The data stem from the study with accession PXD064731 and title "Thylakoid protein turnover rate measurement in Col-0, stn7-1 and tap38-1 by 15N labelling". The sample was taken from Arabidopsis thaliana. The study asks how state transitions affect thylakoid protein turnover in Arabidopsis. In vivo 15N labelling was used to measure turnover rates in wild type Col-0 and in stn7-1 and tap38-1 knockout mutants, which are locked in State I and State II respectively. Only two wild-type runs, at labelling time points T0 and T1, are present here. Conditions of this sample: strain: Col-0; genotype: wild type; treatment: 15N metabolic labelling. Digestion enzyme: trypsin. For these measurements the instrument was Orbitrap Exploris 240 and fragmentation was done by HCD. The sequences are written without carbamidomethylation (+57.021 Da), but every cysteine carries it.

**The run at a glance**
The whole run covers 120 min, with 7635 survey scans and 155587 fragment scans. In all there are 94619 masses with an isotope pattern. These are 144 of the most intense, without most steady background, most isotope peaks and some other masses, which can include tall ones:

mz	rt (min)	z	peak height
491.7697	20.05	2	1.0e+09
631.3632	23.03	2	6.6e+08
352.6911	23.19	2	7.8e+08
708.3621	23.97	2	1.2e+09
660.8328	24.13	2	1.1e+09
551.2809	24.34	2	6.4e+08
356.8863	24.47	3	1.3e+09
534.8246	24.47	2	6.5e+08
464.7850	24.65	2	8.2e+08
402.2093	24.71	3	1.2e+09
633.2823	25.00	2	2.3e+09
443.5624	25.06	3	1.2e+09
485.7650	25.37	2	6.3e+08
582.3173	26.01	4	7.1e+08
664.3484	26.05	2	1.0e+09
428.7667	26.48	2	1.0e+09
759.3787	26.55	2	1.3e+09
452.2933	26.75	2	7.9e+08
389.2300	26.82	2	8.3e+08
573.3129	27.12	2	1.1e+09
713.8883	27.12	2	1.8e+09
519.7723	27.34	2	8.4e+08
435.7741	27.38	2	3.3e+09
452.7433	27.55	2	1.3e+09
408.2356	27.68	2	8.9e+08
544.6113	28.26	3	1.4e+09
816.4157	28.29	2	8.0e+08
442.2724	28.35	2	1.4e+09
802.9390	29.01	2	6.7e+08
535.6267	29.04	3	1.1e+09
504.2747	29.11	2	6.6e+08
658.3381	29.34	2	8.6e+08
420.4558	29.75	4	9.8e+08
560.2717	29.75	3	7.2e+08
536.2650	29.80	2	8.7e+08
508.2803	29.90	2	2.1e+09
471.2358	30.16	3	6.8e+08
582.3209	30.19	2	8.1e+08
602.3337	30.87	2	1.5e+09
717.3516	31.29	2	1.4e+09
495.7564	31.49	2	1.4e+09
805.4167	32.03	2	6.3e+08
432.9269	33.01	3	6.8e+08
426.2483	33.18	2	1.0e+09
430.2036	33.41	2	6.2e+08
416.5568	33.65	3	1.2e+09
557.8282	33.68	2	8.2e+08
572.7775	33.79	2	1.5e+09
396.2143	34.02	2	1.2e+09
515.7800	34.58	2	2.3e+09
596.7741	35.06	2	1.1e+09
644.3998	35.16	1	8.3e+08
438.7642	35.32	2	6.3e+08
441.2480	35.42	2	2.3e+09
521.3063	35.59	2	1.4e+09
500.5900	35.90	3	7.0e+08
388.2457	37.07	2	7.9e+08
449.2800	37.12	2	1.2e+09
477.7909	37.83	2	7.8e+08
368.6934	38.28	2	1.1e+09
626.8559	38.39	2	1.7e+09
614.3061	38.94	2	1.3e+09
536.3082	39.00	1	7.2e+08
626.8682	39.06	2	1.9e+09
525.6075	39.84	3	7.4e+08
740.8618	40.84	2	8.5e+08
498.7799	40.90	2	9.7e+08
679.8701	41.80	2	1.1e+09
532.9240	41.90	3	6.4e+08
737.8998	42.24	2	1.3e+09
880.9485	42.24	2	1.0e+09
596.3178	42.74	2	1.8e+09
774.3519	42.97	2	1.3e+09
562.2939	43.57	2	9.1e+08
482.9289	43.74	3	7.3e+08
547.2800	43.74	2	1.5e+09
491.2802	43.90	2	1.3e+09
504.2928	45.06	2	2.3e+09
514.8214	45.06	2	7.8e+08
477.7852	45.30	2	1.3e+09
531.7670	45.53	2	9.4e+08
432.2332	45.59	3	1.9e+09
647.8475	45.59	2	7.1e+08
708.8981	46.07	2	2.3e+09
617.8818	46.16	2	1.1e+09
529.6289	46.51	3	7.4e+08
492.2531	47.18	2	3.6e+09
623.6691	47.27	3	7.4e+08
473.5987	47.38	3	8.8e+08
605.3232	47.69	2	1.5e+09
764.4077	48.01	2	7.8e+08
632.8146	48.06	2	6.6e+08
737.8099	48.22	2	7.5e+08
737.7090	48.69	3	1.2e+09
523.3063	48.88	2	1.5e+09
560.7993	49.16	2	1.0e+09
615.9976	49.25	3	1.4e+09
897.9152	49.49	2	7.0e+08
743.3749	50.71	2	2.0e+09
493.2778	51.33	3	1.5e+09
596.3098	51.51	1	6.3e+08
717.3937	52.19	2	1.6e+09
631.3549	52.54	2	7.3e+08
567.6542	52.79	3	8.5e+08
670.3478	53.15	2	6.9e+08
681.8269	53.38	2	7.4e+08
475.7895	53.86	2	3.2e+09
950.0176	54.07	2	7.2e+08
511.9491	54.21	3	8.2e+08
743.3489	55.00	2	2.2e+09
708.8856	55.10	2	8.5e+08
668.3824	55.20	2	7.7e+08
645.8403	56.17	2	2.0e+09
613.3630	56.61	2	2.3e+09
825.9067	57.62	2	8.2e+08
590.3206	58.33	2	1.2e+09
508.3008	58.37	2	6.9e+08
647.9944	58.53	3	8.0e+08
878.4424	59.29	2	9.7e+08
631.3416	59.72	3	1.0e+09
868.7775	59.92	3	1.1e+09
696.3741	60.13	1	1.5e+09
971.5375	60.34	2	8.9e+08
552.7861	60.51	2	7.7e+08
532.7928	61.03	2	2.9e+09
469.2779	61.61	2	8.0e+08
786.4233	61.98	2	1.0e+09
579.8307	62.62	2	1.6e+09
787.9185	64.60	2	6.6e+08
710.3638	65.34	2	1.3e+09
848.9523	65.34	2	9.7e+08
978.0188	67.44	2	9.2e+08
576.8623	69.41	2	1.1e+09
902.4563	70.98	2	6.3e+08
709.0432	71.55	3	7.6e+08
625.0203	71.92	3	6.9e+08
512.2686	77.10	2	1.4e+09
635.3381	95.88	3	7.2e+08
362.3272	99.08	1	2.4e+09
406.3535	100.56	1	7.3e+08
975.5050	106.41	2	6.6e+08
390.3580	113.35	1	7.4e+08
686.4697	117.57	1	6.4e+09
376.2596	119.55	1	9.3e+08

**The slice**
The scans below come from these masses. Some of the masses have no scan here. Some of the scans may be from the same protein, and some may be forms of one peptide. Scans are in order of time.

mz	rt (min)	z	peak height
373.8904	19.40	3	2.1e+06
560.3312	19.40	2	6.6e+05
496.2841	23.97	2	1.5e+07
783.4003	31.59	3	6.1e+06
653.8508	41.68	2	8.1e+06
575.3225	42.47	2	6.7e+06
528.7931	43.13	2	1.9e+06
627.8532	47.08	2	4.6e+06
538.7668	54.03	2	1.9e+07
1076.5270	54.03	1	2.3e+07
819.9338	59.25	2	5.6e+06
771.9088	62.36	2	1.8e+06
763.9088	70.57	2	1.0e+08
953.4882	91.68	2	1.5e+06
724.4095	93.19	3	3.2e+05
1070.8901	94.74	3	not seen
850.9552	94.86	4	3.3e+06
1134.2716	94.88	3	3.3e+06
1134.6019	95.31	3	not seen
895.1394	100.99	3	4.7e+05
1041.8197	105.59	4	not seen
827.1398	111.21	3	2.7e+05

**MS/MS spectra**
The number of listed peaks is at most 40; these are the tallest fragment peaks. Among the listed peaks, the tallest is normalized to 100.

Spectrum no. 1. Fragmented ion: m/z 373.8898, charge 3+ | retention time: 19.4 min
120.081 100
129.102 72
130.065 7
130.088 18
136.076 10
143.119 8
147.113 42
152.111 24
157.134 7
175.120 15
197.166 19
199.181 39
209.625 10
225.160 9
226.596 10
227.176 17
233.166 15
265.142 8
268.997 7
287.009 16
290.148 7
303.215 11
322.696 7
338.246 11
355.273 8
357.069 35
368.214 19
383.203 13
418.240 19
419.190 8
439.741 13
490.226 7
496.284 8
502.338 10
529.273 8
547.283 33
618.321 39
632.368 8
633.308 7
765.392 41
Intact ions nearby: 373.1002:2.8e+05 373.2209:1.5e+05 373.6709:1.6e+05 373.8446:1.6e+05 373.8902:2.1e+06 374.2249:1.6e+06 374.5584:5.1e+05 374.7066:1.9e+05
Peak identities: 147.113 = y1, 303.215 = y2, 152.111 = y2^2, 418.240 = y3, 209.625 = y3^2, 547.283 = y4, 618.321 = y5, 765.392 = y6, 383.203 = y6^2, 439.741 = y7^2, 496.284 = y8^2, 355.273 = b3, 502.338 = b4, 129.102 = y1-18, 130.088 = y1-17, 529.273 = y4-18, 265.142 = y4-18^2, 225.160 = b2-17, 338.246 = b3-17, 368.214 = precursor-17^3, 199.181 = int(LL-28), 227.176 = int(LL), 120.081 = imm(F)
Likeliest peptide: KLLFAEDRK
Estimated confidence: 0.99
From: Rhodanese-like domain-containing protein 4, chloroplastic (STR4, Q9M158)

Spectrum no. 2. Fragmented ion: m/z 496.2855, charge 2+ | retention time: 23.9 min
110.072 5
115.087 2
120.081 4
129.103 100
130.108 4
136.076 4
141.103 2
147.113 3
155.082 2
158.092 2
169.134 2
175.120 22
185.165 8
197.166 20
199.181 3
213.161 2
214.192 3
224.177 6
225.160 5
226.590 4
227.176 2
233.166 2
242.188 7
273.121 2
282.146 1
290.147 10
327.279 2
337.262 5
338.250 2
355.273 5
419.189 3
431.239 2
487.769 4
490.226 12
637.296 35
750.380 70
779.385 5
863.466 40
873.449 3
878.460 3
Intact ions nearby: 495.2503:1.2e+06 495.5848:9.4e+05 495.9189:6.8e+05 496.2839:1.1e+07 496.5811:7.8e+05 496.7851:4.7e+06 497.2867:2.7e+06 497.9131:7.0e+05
Relative to scan 1, this peptide measures about 128.09 Da lighter. Shared peaks include that scan's b3. Moved by the same mass: that scan's y2 to 175.120 (y1 here), y3 to 290.147 (y2 here), y4 to 419.189 (y3 here), y5 to 490.226 (y4 here), y6 to 637.296 (y5 here).
Peak identities: 175.120 = y1, 290.147 = y2, 419.189 = y3, 490.226 = y4, 637.296 = y5, 750.380 = y6, 863.466 = y7, 242.188 = b2, 355.273 = b3, 158.092 = y1-17, 273.121 = y2-17, 224.177 = b2-18, 225.160 = b2-17, 337.262 = b3-18, 214.192 = a2, 327.279 = a3, 487.769 = precursor-17^2, 199.181 = int(LL-28), 227.176 = int(LL), 120.081 = imm(F)
Likeliest peptide: KLLFAEDR
Estimated confidence: 0.99
From: Rhodanese-like domain-containing protein 4, chloroplastic (STR4, Q9M158)

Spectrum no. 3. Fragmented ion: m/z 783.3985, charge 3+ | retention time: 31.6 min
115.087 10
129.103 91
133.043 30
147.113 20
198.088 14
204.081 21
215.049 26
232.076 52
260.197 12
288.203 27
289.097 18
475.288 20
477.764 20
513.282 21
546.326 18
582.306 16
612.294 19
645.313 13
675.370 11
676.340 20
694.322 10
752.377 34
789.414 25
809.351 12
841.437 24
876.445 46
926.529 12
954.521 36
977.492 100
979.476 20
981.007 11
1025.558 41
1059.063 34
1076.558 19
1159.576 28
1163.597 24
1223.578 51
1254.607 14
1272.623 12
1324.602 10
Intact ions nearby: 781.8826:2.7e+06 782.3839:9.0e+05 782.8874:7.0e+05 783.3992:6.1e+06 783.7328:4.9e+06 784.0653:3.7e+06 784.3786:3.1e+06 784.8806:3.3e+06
Peak identities: 147.113 = y1, 260.197 = y2, 475.288 = y4, 546.326 = y5, 675.370 = y6, 789.414 = y7, 876.445 = y8, 977.492 = y9, 1076.558 = y10, 1163.597 = y11, 582.306 = y11^2, 981.007 = y18^2, 1059.063 = y20^2, 232.076 = b2, 289.097 = b3, 645.313 = b6, 841.437 = b8, 954.521 = b9, 477.764 = b9^2, 1025.558 = b10, 513.282 = b10^2, 1272.623 = b12, 129.103 = y1-18, 1254.607 = b12-18, 204.081 = a2, 926.529 = a9, 133.043 = imm(C(cam))
Likeliest peptide: ACGVTRPVIACSVTSNEASQLK
Estimated confidence: 0.99
From: hypothetical protein (AXX17_At4g26020, A0A178UYN5)

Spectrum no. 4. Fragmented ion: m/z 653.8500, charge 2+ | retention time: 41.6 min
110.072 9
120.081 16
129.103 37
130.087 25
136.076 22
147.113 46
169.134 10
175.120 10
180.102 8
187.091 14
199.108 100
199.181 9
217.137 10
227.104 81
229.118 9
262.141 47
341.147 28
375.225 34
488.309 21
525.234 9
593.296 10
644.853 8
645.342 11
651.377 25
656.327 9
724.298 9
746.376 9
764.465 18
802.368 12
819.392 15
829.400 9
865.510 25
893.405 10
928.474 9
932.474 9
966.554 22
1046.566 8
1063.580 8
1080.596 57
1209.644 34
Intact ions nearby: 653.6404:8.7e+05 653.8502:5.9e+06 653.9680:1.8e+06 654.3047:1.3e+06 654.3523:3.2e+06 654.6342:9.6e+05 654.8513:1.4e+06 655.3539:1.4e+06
Peak identities: 147.113 = y1, 262.141 = y2, 375.225 = y3, 488.309 = y4, 651.377 = y5, 764.465 = y6, 865.510 = y7, 966.554 = y8, 1080.596 = y9, 1209.644 = y10, 227.104 = b2, 341.147 = b3, 656.327 = b6, 819.392 = b7, 932.474 = b8, 129.103 = y1-18, 130.087 = y1-17, 1063.580 = y9-17, 525.234 = b5-18, 802.368 = b7-17, 199.108 = a2, 645.342 = precursor-17^2, 229.118 = int(LD), 136.076 = imm(Y)
Likeliest peptide: PENTTLYILDK
Estimated confidence: 0.99
From: Rhodanese-like domain-containing protein 4, chloroplastic (STR4, Q9M158)

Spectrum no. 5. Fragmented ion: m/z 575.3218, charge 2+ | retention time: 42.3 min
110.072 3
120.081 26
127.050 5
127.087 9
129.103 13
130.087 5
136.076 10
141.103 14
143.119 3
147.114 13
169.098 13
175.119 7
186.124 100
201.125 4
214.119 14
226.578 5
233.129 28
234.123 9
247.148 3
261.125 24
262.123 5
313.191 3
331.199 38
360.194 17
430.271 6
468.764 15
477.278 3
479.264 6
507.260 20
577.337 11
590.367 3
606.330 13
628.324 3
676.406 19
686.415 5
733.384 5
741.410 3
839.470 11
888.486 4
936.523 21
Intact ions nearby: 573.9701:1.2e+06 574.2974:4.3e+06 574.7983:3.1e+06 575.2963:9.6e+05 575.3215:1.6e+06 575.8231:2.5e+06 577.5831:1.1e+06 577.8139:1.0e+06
Peak identities: 147.114 = y1, 331.199 = y3, 430.271 = y4, 577.337 = y5, 676.406 = y6, 839.470 = y7, 936.523 = y8, 468.764 = y8^2, 214.119 = b2, 129.103 = y1-18, 130.087 = y1-17, 313.191 = y3-18, 186.124 = a2, 233.129 = int(PY-28), 247.148 = int(VF), 261.125 = int(PY), 360.194 = int(VPY), 507.260 = int(PYVF), 606.330 = int(PYVFV), 120.081 = imm(F), 136.076 = imm(Y)
Likeliest peptide: NVPYVFVPSK
Estimated confidence: 0.99
From: hypothetical protein (AXX17_At4g26020, A0A178UYN5)

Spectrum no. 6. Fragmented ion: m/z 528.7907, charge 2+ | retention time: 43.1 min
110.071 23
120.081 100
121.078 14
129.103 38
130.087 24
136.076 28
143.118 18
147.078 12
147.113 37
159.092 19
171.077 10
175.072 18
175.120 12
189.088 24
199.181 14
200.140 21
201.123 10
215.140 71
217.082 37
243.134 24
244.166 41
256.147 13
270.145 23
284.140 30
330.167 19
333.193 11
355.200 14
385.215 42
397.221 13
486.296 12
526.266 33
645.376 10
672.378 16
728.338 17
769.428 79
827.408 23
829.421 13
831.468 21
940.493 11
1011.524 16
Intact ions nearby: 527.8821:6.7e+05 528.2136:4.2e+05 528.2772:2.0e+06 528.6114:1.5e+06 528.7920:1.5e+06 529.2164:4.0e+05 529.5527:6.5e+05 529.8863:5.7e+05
Peak identities: 147.113 = y1, 244.166 = y2, 486.296 = y4, 672.378 = y5, 769.428 = y6, 175.072 = b2, 385.215 = b4, 129.103 = y1-18, 130.087 = y1-17, 355.200 = y3-18, 270.145 = b3-18, 147.078 = a2, 526.266 = int(PWIE), 159.092 = imm(W)
Likeliest peptide: SSLPWIEPK
Estimated confidence: 0.99
From: Rhodanese-like domain-containing protein 4, chloroplastic (STR4, Q9M158)

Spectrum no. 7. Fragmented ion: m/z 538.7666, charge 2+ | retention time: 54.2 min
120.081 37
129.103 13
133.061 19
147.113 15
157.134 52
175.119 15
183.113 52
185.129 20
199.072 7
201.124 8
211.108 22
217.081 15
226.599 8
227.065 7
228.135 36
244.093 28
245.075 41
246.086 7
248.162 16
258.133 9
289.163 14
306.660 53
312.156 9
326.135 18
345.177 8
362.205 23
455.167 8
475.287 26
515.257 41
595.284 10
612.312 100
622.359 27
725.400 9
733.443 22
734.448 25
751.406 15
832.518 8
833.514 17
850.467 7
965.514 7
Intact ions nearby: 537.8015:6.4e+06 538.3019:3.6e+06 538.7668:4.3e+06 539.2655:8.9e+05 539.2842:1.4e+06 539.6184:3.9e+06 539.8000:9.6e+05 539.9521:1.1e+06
Peak identities: 147.113 = y1, 248.162 = y2, 362.205 = y3, 475.287 = y4, 622.359 = y5, 751.406 = y6, 211.108 = b2, 326.135 = b3, 129.103 = y1-18, 345.177 = y3-17, 183.113 = a2, 120.081 = imm(F)
Likeliest peptide: [Gln->pyro-Glu]-QVDEFLNTK
Estimated confidence: 0.99
From: Rhodanese-like domain-containing protein 4, chloroplastic (STR4, Q9M158)

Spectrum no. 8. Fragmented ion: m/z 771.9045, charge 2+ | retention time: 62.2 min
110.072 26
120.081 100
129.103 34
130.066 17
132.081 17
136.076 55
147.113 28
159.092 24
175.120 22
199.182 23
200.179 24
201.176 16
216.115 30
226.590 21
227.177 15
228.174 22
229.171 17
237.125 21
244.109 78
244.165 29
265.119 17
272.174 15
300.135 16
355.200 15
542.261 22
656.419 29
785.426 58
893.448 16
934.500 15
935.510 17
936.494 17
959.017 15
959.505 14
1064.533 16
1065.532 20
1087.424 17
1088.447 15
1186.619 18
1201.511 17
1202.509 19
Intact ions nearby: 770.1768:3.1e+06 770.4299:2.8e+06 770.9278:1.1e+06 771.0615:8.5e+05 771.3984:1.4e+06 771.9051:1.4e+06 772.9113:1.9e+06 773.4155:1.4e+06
Peak identities: 147.113 = y1, 244.165 = y2, 785.426 = y6, 1186.619 = y10, 244.109 = b2, 129.103 = y1-18, 355.200 = y3-18, 216.115 = a2, 542.261 = int(PW[Oxidation]IE), 159.092 = imm(W)
Likeliest peptide: GWLNSSLPW[Oxidation]IEPK
Estimated confidence: 0.35
From: Rhodanese-like domain-containing protein 4, chloroplastic (STR4, Q9M158), if the peptide is right

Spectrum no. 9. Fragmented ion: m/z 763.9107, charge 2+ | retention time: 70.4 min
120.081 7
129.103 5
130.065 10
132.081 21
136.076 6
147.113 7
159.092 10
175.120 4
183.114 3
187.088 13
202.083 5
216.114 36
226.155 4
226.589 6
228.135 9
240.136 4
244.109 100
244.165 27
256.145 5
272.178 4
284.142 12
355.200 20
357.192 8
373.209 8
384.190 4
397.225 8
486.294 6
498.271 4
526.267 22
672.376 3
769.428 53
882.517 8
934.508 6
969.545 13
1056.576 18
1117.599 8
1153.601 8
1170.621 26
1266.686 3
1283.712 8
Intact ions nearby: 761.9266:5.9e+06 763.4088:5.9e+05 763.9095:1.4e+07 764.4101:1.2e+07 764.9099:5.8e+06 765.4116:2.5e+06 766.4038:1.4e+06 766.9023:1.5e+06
Compared with scan 6, this peptide measures about 470.24 Da heavier. The peaks in common include that scan's y1, y2, y4, y5 and y6.
Peak identities: 147.113 = y1, 244.165 = y2, 373.209 = y3, 486.294 = y4, 672.376 = y5, 769.428 = y6, 882.517 = y7, 969.545 = y8, 1056.576 = y9, 1170.621 = y10, 1283.712 = y11, 244.109 = b2, 357.192 = b3, 129.103 = y1-18, 226.155 = y2-18, 355.200 = y3-18, 1153.601 = y10-17, 1266.686 = y11-17, 216.114 = a2, 202.083 = int(NS), 228.135 = int(LN), 256.145 = int(PW-28), 284.142 = int(PW), 397.225 = int(LPW), 526.267 = int(PWIE), 159.092 = imm(W)
Likeliest peptide: GWLNSSLPWIEPK
Estimated confidence: 0.99
From: Rhodanese-like domain-containing protein 4, chloroplastic (STR4, Q9M158)

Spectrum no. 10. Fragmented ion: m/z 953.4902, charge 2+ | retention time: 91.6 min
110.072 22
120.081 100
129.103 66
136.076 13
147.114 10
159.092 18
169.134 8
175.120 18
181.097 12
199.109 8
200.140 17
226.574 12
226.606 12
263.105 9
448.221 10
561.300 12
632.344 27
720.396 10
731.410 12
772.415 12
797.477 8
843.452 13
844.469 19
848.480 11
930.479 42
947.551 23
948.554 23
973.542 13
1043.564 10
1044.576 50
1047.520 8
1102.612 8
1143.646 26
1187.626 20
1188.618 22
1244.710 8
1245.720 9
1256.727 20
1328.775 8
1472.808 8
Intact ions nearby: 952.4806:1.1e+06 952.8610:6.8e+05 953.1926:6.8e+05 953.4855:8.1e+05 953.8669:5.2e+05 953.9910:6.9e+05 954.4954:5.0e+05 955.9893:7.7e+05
Peak identities: 147.114 = y1, 448.221 = y4, 561.300 = y5, 632.344 = y6, 731.410 = y7, 973.542 = y9, 1044.576 = y10, 1143.646 = y11, 1256.727 = y12, 1472.808 = y14, 263.105 = b2, 129.103 = y1-18, 120.081 = imm(F)
Likeliest peptide: FDGNSELVAELVALN[Ammonia-loss]GFK
Estimated confidence: 0.70
From: Rhodanese-like domain-containing protein 4, chloroplastic (STR4, Q9M158), if the peptide is right

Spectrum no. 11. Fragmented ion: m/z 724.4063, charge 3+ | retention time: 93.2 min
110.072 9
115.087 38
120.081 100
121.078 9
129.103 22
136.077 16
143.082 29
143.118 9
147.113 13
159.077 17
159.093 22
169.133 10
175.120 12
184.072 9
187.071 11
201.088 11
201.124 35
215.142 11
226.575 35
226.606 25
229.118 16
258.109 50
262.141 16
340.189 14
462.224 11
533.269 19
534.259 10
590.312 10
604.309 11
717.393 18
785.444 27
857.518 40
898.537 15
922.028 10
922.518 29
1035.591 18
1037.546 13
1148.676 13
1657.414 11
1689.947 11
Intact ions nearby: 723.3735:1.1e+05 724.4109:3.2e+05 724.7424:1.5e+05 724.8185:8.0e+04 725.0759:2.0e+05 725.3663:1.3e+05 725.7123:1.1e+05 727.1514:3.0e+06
Peak identities: 147.113 = y1, 262.141 = y2, 462.224 = y4, 785.444 = y7, 898.537 = y8, 1035.591 = y9, 1148.676 = y10, 857.518 = y15^2, 922.028 = y16^2, 143.082 = b2, 258.109 = b3, 129.103 = y1-18, 115.087 = a2, 340.189 = int(EPL), 110.072 = imm(H)
Likeliest peptide: AADAEPLEILLHLPLLAEDK
Estimated confidence: 0.99
From: hypothetical protein (AXX17_At4g26020, A0A178UYN5)

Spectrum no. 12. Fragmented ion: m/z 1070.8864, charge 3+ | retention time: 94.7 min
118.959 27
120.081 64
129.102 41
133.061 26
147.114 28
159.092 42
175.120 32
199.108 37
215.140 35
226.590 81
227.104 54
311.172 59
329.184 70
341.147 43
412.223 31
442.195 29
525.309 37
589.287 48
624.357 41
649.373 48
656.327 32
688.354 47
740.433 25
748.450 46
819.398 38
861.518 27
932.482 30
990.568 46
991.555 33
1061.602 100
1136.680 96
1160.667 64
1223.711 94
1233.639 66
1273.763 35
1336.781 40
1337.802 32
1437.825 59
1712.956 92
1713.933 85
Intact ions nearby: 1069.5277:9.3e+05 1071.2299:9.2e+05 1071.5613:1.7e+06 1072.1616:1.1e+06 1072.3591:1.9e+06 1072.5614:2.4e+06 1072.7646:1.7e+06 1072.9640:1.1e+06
Compared with scan 4, this peptide measures about 1903.95 Da heavier. The peaks in common include scan 4's b2, b3, b6, b7, b8 and y1.
Peak identities: 147.114 = y1, 649.373 = y6, 748.450 = y7, 861.518 = y8, 990.568 = y9, 1061.602 = y10, 1160.667 = y11, 1273.763 = y12, 227.104 = b2, 341.147 = b3, 442.195 = b4, 656.327 = b6, 819.398 = b7, 932.482 = b8, 129.102 = y1-18, 199.108 = a2, 120.081 = imm(F)
Likeliest peptide: PENTTLYILDKFDGNSELVAELVALNGFK
Estimated confidence: 0.99
From: Rhodanese-like domain-containing protein 4, chloroplastic (STR4, Q9M158)

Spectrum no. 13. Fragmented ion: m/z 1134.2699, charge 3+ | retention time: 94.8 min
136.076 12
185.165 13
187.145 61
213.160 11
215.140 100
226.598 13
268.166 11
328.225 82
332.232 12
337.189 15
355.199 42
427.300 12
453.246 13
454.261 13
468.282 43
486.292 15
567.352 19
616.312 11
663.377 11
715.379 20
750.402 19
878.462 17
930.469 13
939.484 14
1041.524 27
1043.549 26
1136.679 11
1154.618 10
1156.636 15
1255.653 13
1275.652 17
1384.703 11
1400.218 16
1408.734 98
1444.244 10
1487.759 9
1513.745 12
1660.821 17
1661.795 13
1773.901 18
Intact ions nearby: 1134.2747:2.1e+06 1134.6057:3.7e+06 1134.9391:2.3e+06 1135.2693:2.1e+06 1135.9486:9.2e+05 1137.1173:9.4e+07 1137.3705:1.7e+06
Peak identities: 332.232 = y3, 663.377 = y6, 750.402 = y7, 878.462 = y8, 1041.524 = y9, 1154.618 = y10, 1255.653 = y11, 1384.703 = y12, 1513.745 = y13, 1660.821 = y14, 1773.901 = y15, 1408.734 = y26^2, 1444.244 = y27^2, 1487.759 = y28^2, 215.140 = b2, 328.225 = b3, 1400.218 = y26-17^2, 567.352 = b6-18, 187.145 = a2, 185.165 = int(LV-28), 213.160 = int(LV), 268.166 = int(PGL), 355.199 = int(VSAP), 453.246 = int(PGLGQ), 616.312 = int(PGLGQY), 136.076 = imm(Y)
Likeliest peptide: TLLVSAPGLGQYVSGAILFEETLYQSTTEGKK
Estimated confidence: 0.99
From: Fructose-bisphosphate aldolase 2, chloroplastic (FBA2, Q944G9)

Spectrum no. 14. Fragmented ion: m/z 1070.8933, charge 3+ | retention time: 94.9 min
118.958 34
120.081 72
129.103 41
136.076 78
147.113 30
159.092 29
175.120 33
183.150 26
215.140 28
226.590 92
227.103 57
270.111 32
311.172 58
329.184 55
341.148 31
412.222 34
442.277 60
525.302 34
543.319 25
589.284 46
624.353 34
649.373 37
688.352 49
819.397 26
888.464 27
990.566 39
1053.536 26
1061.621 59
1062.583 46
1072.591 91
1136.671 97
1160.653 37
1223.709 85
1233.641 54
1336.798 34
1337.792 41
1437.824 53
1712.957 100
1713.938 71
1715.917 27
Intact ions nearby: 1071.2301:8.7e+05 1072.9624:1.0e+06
The same precursor as scan 12 and at about the same time. Recurring here: scan 12's b2, b3, b7, y1, y6, y9 and y11.
Peak identities: 147.113 = y1, 649.373 = y6, 990.566 = y9, 1160.653 = y11, 888.464 = y17^2, 227.103 = b2, 341.148 = b3, 819.397 = b7, 129.103 = y1-18, 120.081 = imm(F), 136.076 = imm(Y)
Likeliest peptide: PENTTLYILDKFDGNSELVAELVALNGFK
Estimated confidence: 0.90
From: Rhodanese-like domain-containing protein 4, chloroplastic (STR4, Q9M158)

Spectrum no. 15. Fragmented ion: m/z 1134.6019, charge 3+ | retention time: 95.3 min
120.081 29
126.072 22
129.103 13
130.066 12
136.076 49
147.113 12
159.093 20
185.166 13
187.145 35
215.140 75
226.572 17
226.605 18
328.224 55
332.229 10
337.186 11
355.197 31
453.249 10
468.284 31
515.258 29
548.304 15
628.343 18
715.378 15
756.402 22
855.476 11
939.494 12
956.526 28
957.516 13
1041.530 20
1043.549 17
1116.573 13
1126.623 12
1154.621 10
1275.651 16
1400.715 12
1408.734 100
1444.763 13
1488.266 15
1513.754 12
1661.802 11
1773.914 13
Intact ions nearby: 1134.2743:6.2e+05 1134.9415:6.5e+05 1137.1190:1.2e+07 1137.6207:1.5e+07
Peak identities: 147.113 = y1, 332.229 = y3, 1041.530 = y9, 1154.621 = y10, 628.343 = y11^2, 1513.754 = y13, 1773.914 = y15, 1408.734 = y26^2, 215.140 = b2, 328.224 = b3, 129.103 = y1-18, 187.145 = a2, 453.249 = int(PGLGQ), 120.081 = imm(F), 136.076 = imm(Y)
Likeliest peptide: TLLVSAPGLGQYVSGAILFEETLYQSTTEGKK with an M+1 precursor
Estimated confidence: 0.45
Other contenders: TLLVSAPGLGQ[Deamidated]YVSGAILFEETLYQSTTEGKK (confidence 0.30)
From: Fructose-bisphosphate aldolase 2, chloroplastic (FBA2, Q944G9), if the peptide is right

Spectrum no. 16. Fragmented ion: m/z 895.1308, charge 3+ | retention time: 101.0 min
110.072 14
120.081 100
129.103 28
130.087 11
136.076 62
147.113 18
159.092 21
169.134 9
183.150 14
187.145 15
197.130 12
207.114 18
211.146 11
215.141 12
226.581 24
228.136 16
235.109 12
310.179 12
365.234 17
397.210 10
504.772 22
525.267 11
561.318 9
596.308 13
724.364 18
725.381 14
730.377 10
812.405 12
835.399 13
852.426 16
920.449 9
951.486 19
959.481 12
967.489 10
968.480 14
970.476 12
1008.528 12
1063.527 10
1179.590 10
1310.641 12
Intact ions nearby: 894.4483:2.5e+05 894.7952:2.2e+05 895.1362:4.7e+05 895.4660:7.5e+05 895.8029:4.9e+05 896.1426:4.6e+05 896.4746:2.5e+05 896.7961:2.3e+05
Peak identities: 147.113 = y1, 310.179 = y2, 525.267 = y4, 596.308 = y5, 724.364 = y6, 852.426 = y7, 951.486 = y8, 1179.590 = y10, 1310.641 = y11, 235.109 = b2, 959.481 = b9, 129.103 = y1-18, 130.087 = y1-17, 835.399 = y7-17, 207.114 = a2, 397.210 = int(PLAD), 136.076 = imm(Y)
Likeliest peptide: AYPLADSQLSITIMDLVQQATNYK
Estimated confidence: 0.90
From: hypothetical protein (AXX17_At4g26020, A0A178UYN5)

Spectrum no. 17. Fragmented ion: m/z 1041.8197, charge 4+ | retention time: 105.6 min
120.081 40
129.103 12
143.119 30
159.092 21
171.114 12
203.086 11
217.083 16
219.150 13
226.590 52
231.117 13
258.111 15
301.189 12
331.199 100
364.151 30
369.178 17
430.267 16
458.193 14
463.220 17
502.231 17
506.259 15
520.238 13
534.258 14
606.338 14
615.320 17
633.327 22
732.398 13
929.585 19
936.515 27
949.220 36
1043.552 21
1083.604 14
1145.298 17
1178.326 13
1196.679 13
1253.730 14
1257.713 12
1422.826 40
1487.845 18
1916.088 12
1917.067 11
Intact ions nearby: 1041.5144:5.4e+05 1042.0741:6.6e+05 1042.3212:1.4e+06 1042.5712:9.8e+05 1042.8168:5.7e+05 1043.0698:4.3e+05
Compared with scan 5, this peptide measures about 3014.62 Da heavier. The peaks in common include that scan's y3, y4 and y8.
Peak identities: 331.199 = y3, 430.267 = y4, 936.515 = y8, 1083.604 = y19^2, 1196.679 = y21^2, 1422.826 = y25^2, 171.114 = b2, 534.258 = b5, 633.327 = b6, 732.398 = b7, 129.103 = y1-18, 369.178 = b4-18, 615.320 = b6-18, 143.119 = a2, 506.259 = a5, 203.086 = int(MA), 217.083 = int(SE), 231.117 = int(VM), 258.111 = int(AAD), 364.151 = int(SEF), 463.220 = int(SEFV), 120.081 = imm(F)
Likeliest peptide: GISEFVVMAADAEPLEILLHLPLLAEDKNVPYVFVPSK
Estimated confidence: 0.90
From: hypothetical protein (AXX17_At4g26020, A0A178UYN5)

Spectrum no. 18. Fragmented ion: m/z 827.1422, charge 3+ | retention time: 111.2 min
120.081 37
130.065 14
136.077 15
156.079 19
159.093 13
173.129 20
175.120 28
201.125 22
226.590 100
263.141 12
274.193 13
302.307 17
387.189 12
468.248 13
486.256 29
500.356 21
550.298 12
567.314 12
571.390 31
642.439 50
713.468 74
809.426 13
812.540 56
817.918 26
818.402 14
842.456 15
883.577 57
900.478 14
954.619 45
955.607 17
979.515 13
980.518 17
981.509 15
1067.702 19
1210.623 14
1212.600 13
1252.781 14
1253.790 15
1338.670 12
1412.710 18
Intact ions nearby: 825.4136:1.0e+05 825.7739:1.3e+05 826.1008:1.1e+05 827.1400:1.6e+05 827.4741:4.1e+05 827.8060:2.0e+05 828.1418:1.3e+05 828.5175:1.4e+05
Peak identities: 175.120 = y1, 500.356 = y4, 571.390 = y5, 642.439 = y6, 713.468 = y7, 812.540 = y8, 883.577 = y9, 954.619 = y10, 1067.702 = y11, 1252.781 = y14, 201.125 = b2, 387.189 = b4, 486.256 = b5, 842.456 = b9, 1412.710 = b17, 468.248 = b5-18, 567.314 = b6-18, 173.129 = a2, 1253.790 = y14 iso1
Likeliest peptide: SLADVVSGIGGN[Deamidated]GVGGALAAVAAALLVR
Estimated confidence: 0.70
Other contenders: SLADVVSGIGGNGVGGALAAVAAALLVR with an M+1 precursor (confidence 0.20)
From: ABC transporter G family member 7 (ABCG7, Q9ZU35)

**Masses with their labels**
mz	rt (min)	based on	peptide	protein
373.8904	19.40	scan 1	KLLFAEDRK	STR4
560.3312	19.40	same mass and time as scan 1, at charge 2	KLLFAEDRK	STR4
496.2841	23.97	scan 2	KLLFAEDR	STR4
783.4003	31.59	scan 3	ACGVTRPVIACSVTSNEASQLK	hypothetical protein (A0A178UYN5)
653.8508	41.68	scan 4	PENTTLYILDK	STR4
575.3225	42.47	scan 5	NVPYVFVPSK	hypothetical protein (A0A178UYN5)
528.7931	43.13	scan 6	SSLPWIEPK	STR4
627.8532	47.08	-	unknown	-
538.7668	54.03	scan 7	[Gln->pyro-Glu]-QVDEFLNTK	STR4
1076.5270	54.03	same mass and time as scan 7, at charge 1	[Gln->pyro-Glu]-QVDEFLNTK	STR4
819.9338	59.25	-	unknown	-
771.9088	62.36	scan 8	GWLNSSLPW[Oxidation]IEPK (only a guess)	STR4, if the peptide is right
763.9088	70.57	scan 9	GWLNSSLPWIEPK	STR4
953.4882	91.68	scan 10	FDGNSELVAELVALN[Ammonia-loss]GFK (uncertain)	STR4, if the peptide is right
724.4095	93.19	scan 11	AADAEPLEILLHLPLLAEDK	hypothetical protein (A0A178UYN5)
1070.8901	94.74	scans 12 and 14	PENTTLYILDKFDGNSELVAELVALNGFK	STR4
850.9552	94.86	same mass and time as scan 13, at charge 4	TLLVSAPGLGQYVSGAILFEETLYQSTTEGKK	FBA2
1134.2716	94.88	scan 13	TLLVSAPGLGQYVSGAILFEETLYQSTTEGKK	FBA2
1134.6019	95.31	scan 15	TLLVSAPGLGQYVSGAILFEETLYQSTTEGKK with an M+1 precursor (only a guess)	FBA2, if the peptide is right
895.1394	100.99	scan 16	AYPLADSQLSITIMDLVQQATNYK	hypothetical protein (A0A178UYN5)
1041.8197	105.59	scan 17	GISEFVVMAADAEPLEILLHLPLLAEDKNVPYVFVPSK	hypothetical protein (A0A178UYN5)
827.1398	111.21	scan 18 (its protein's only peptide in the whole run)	SLADVVSGIGGN[Deamidated]GVGGALAAVAAALLVR (uncertain)	ABCG7 (rests on one peptide)

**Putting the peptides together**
- Scans 1, 2, 4, 6, 7, 9, 12 and 14: 7 peptides of Rhodanese-like domain-containing protein 4, chloroplastic (STR4, Q9M158). These scans cover residues 198-226, 240-252, 316-324 and 329-337 of its 466 residues. Scans 8 and 10 may belong here too.
- Scans 3, 5, 11, 16 and 17: 5 peptides of hypothetical protein (AXX17_At4g26020, A0A178UYN5). These scans cover residues 10-33, 49-86 and 92-113 of its 128 residues.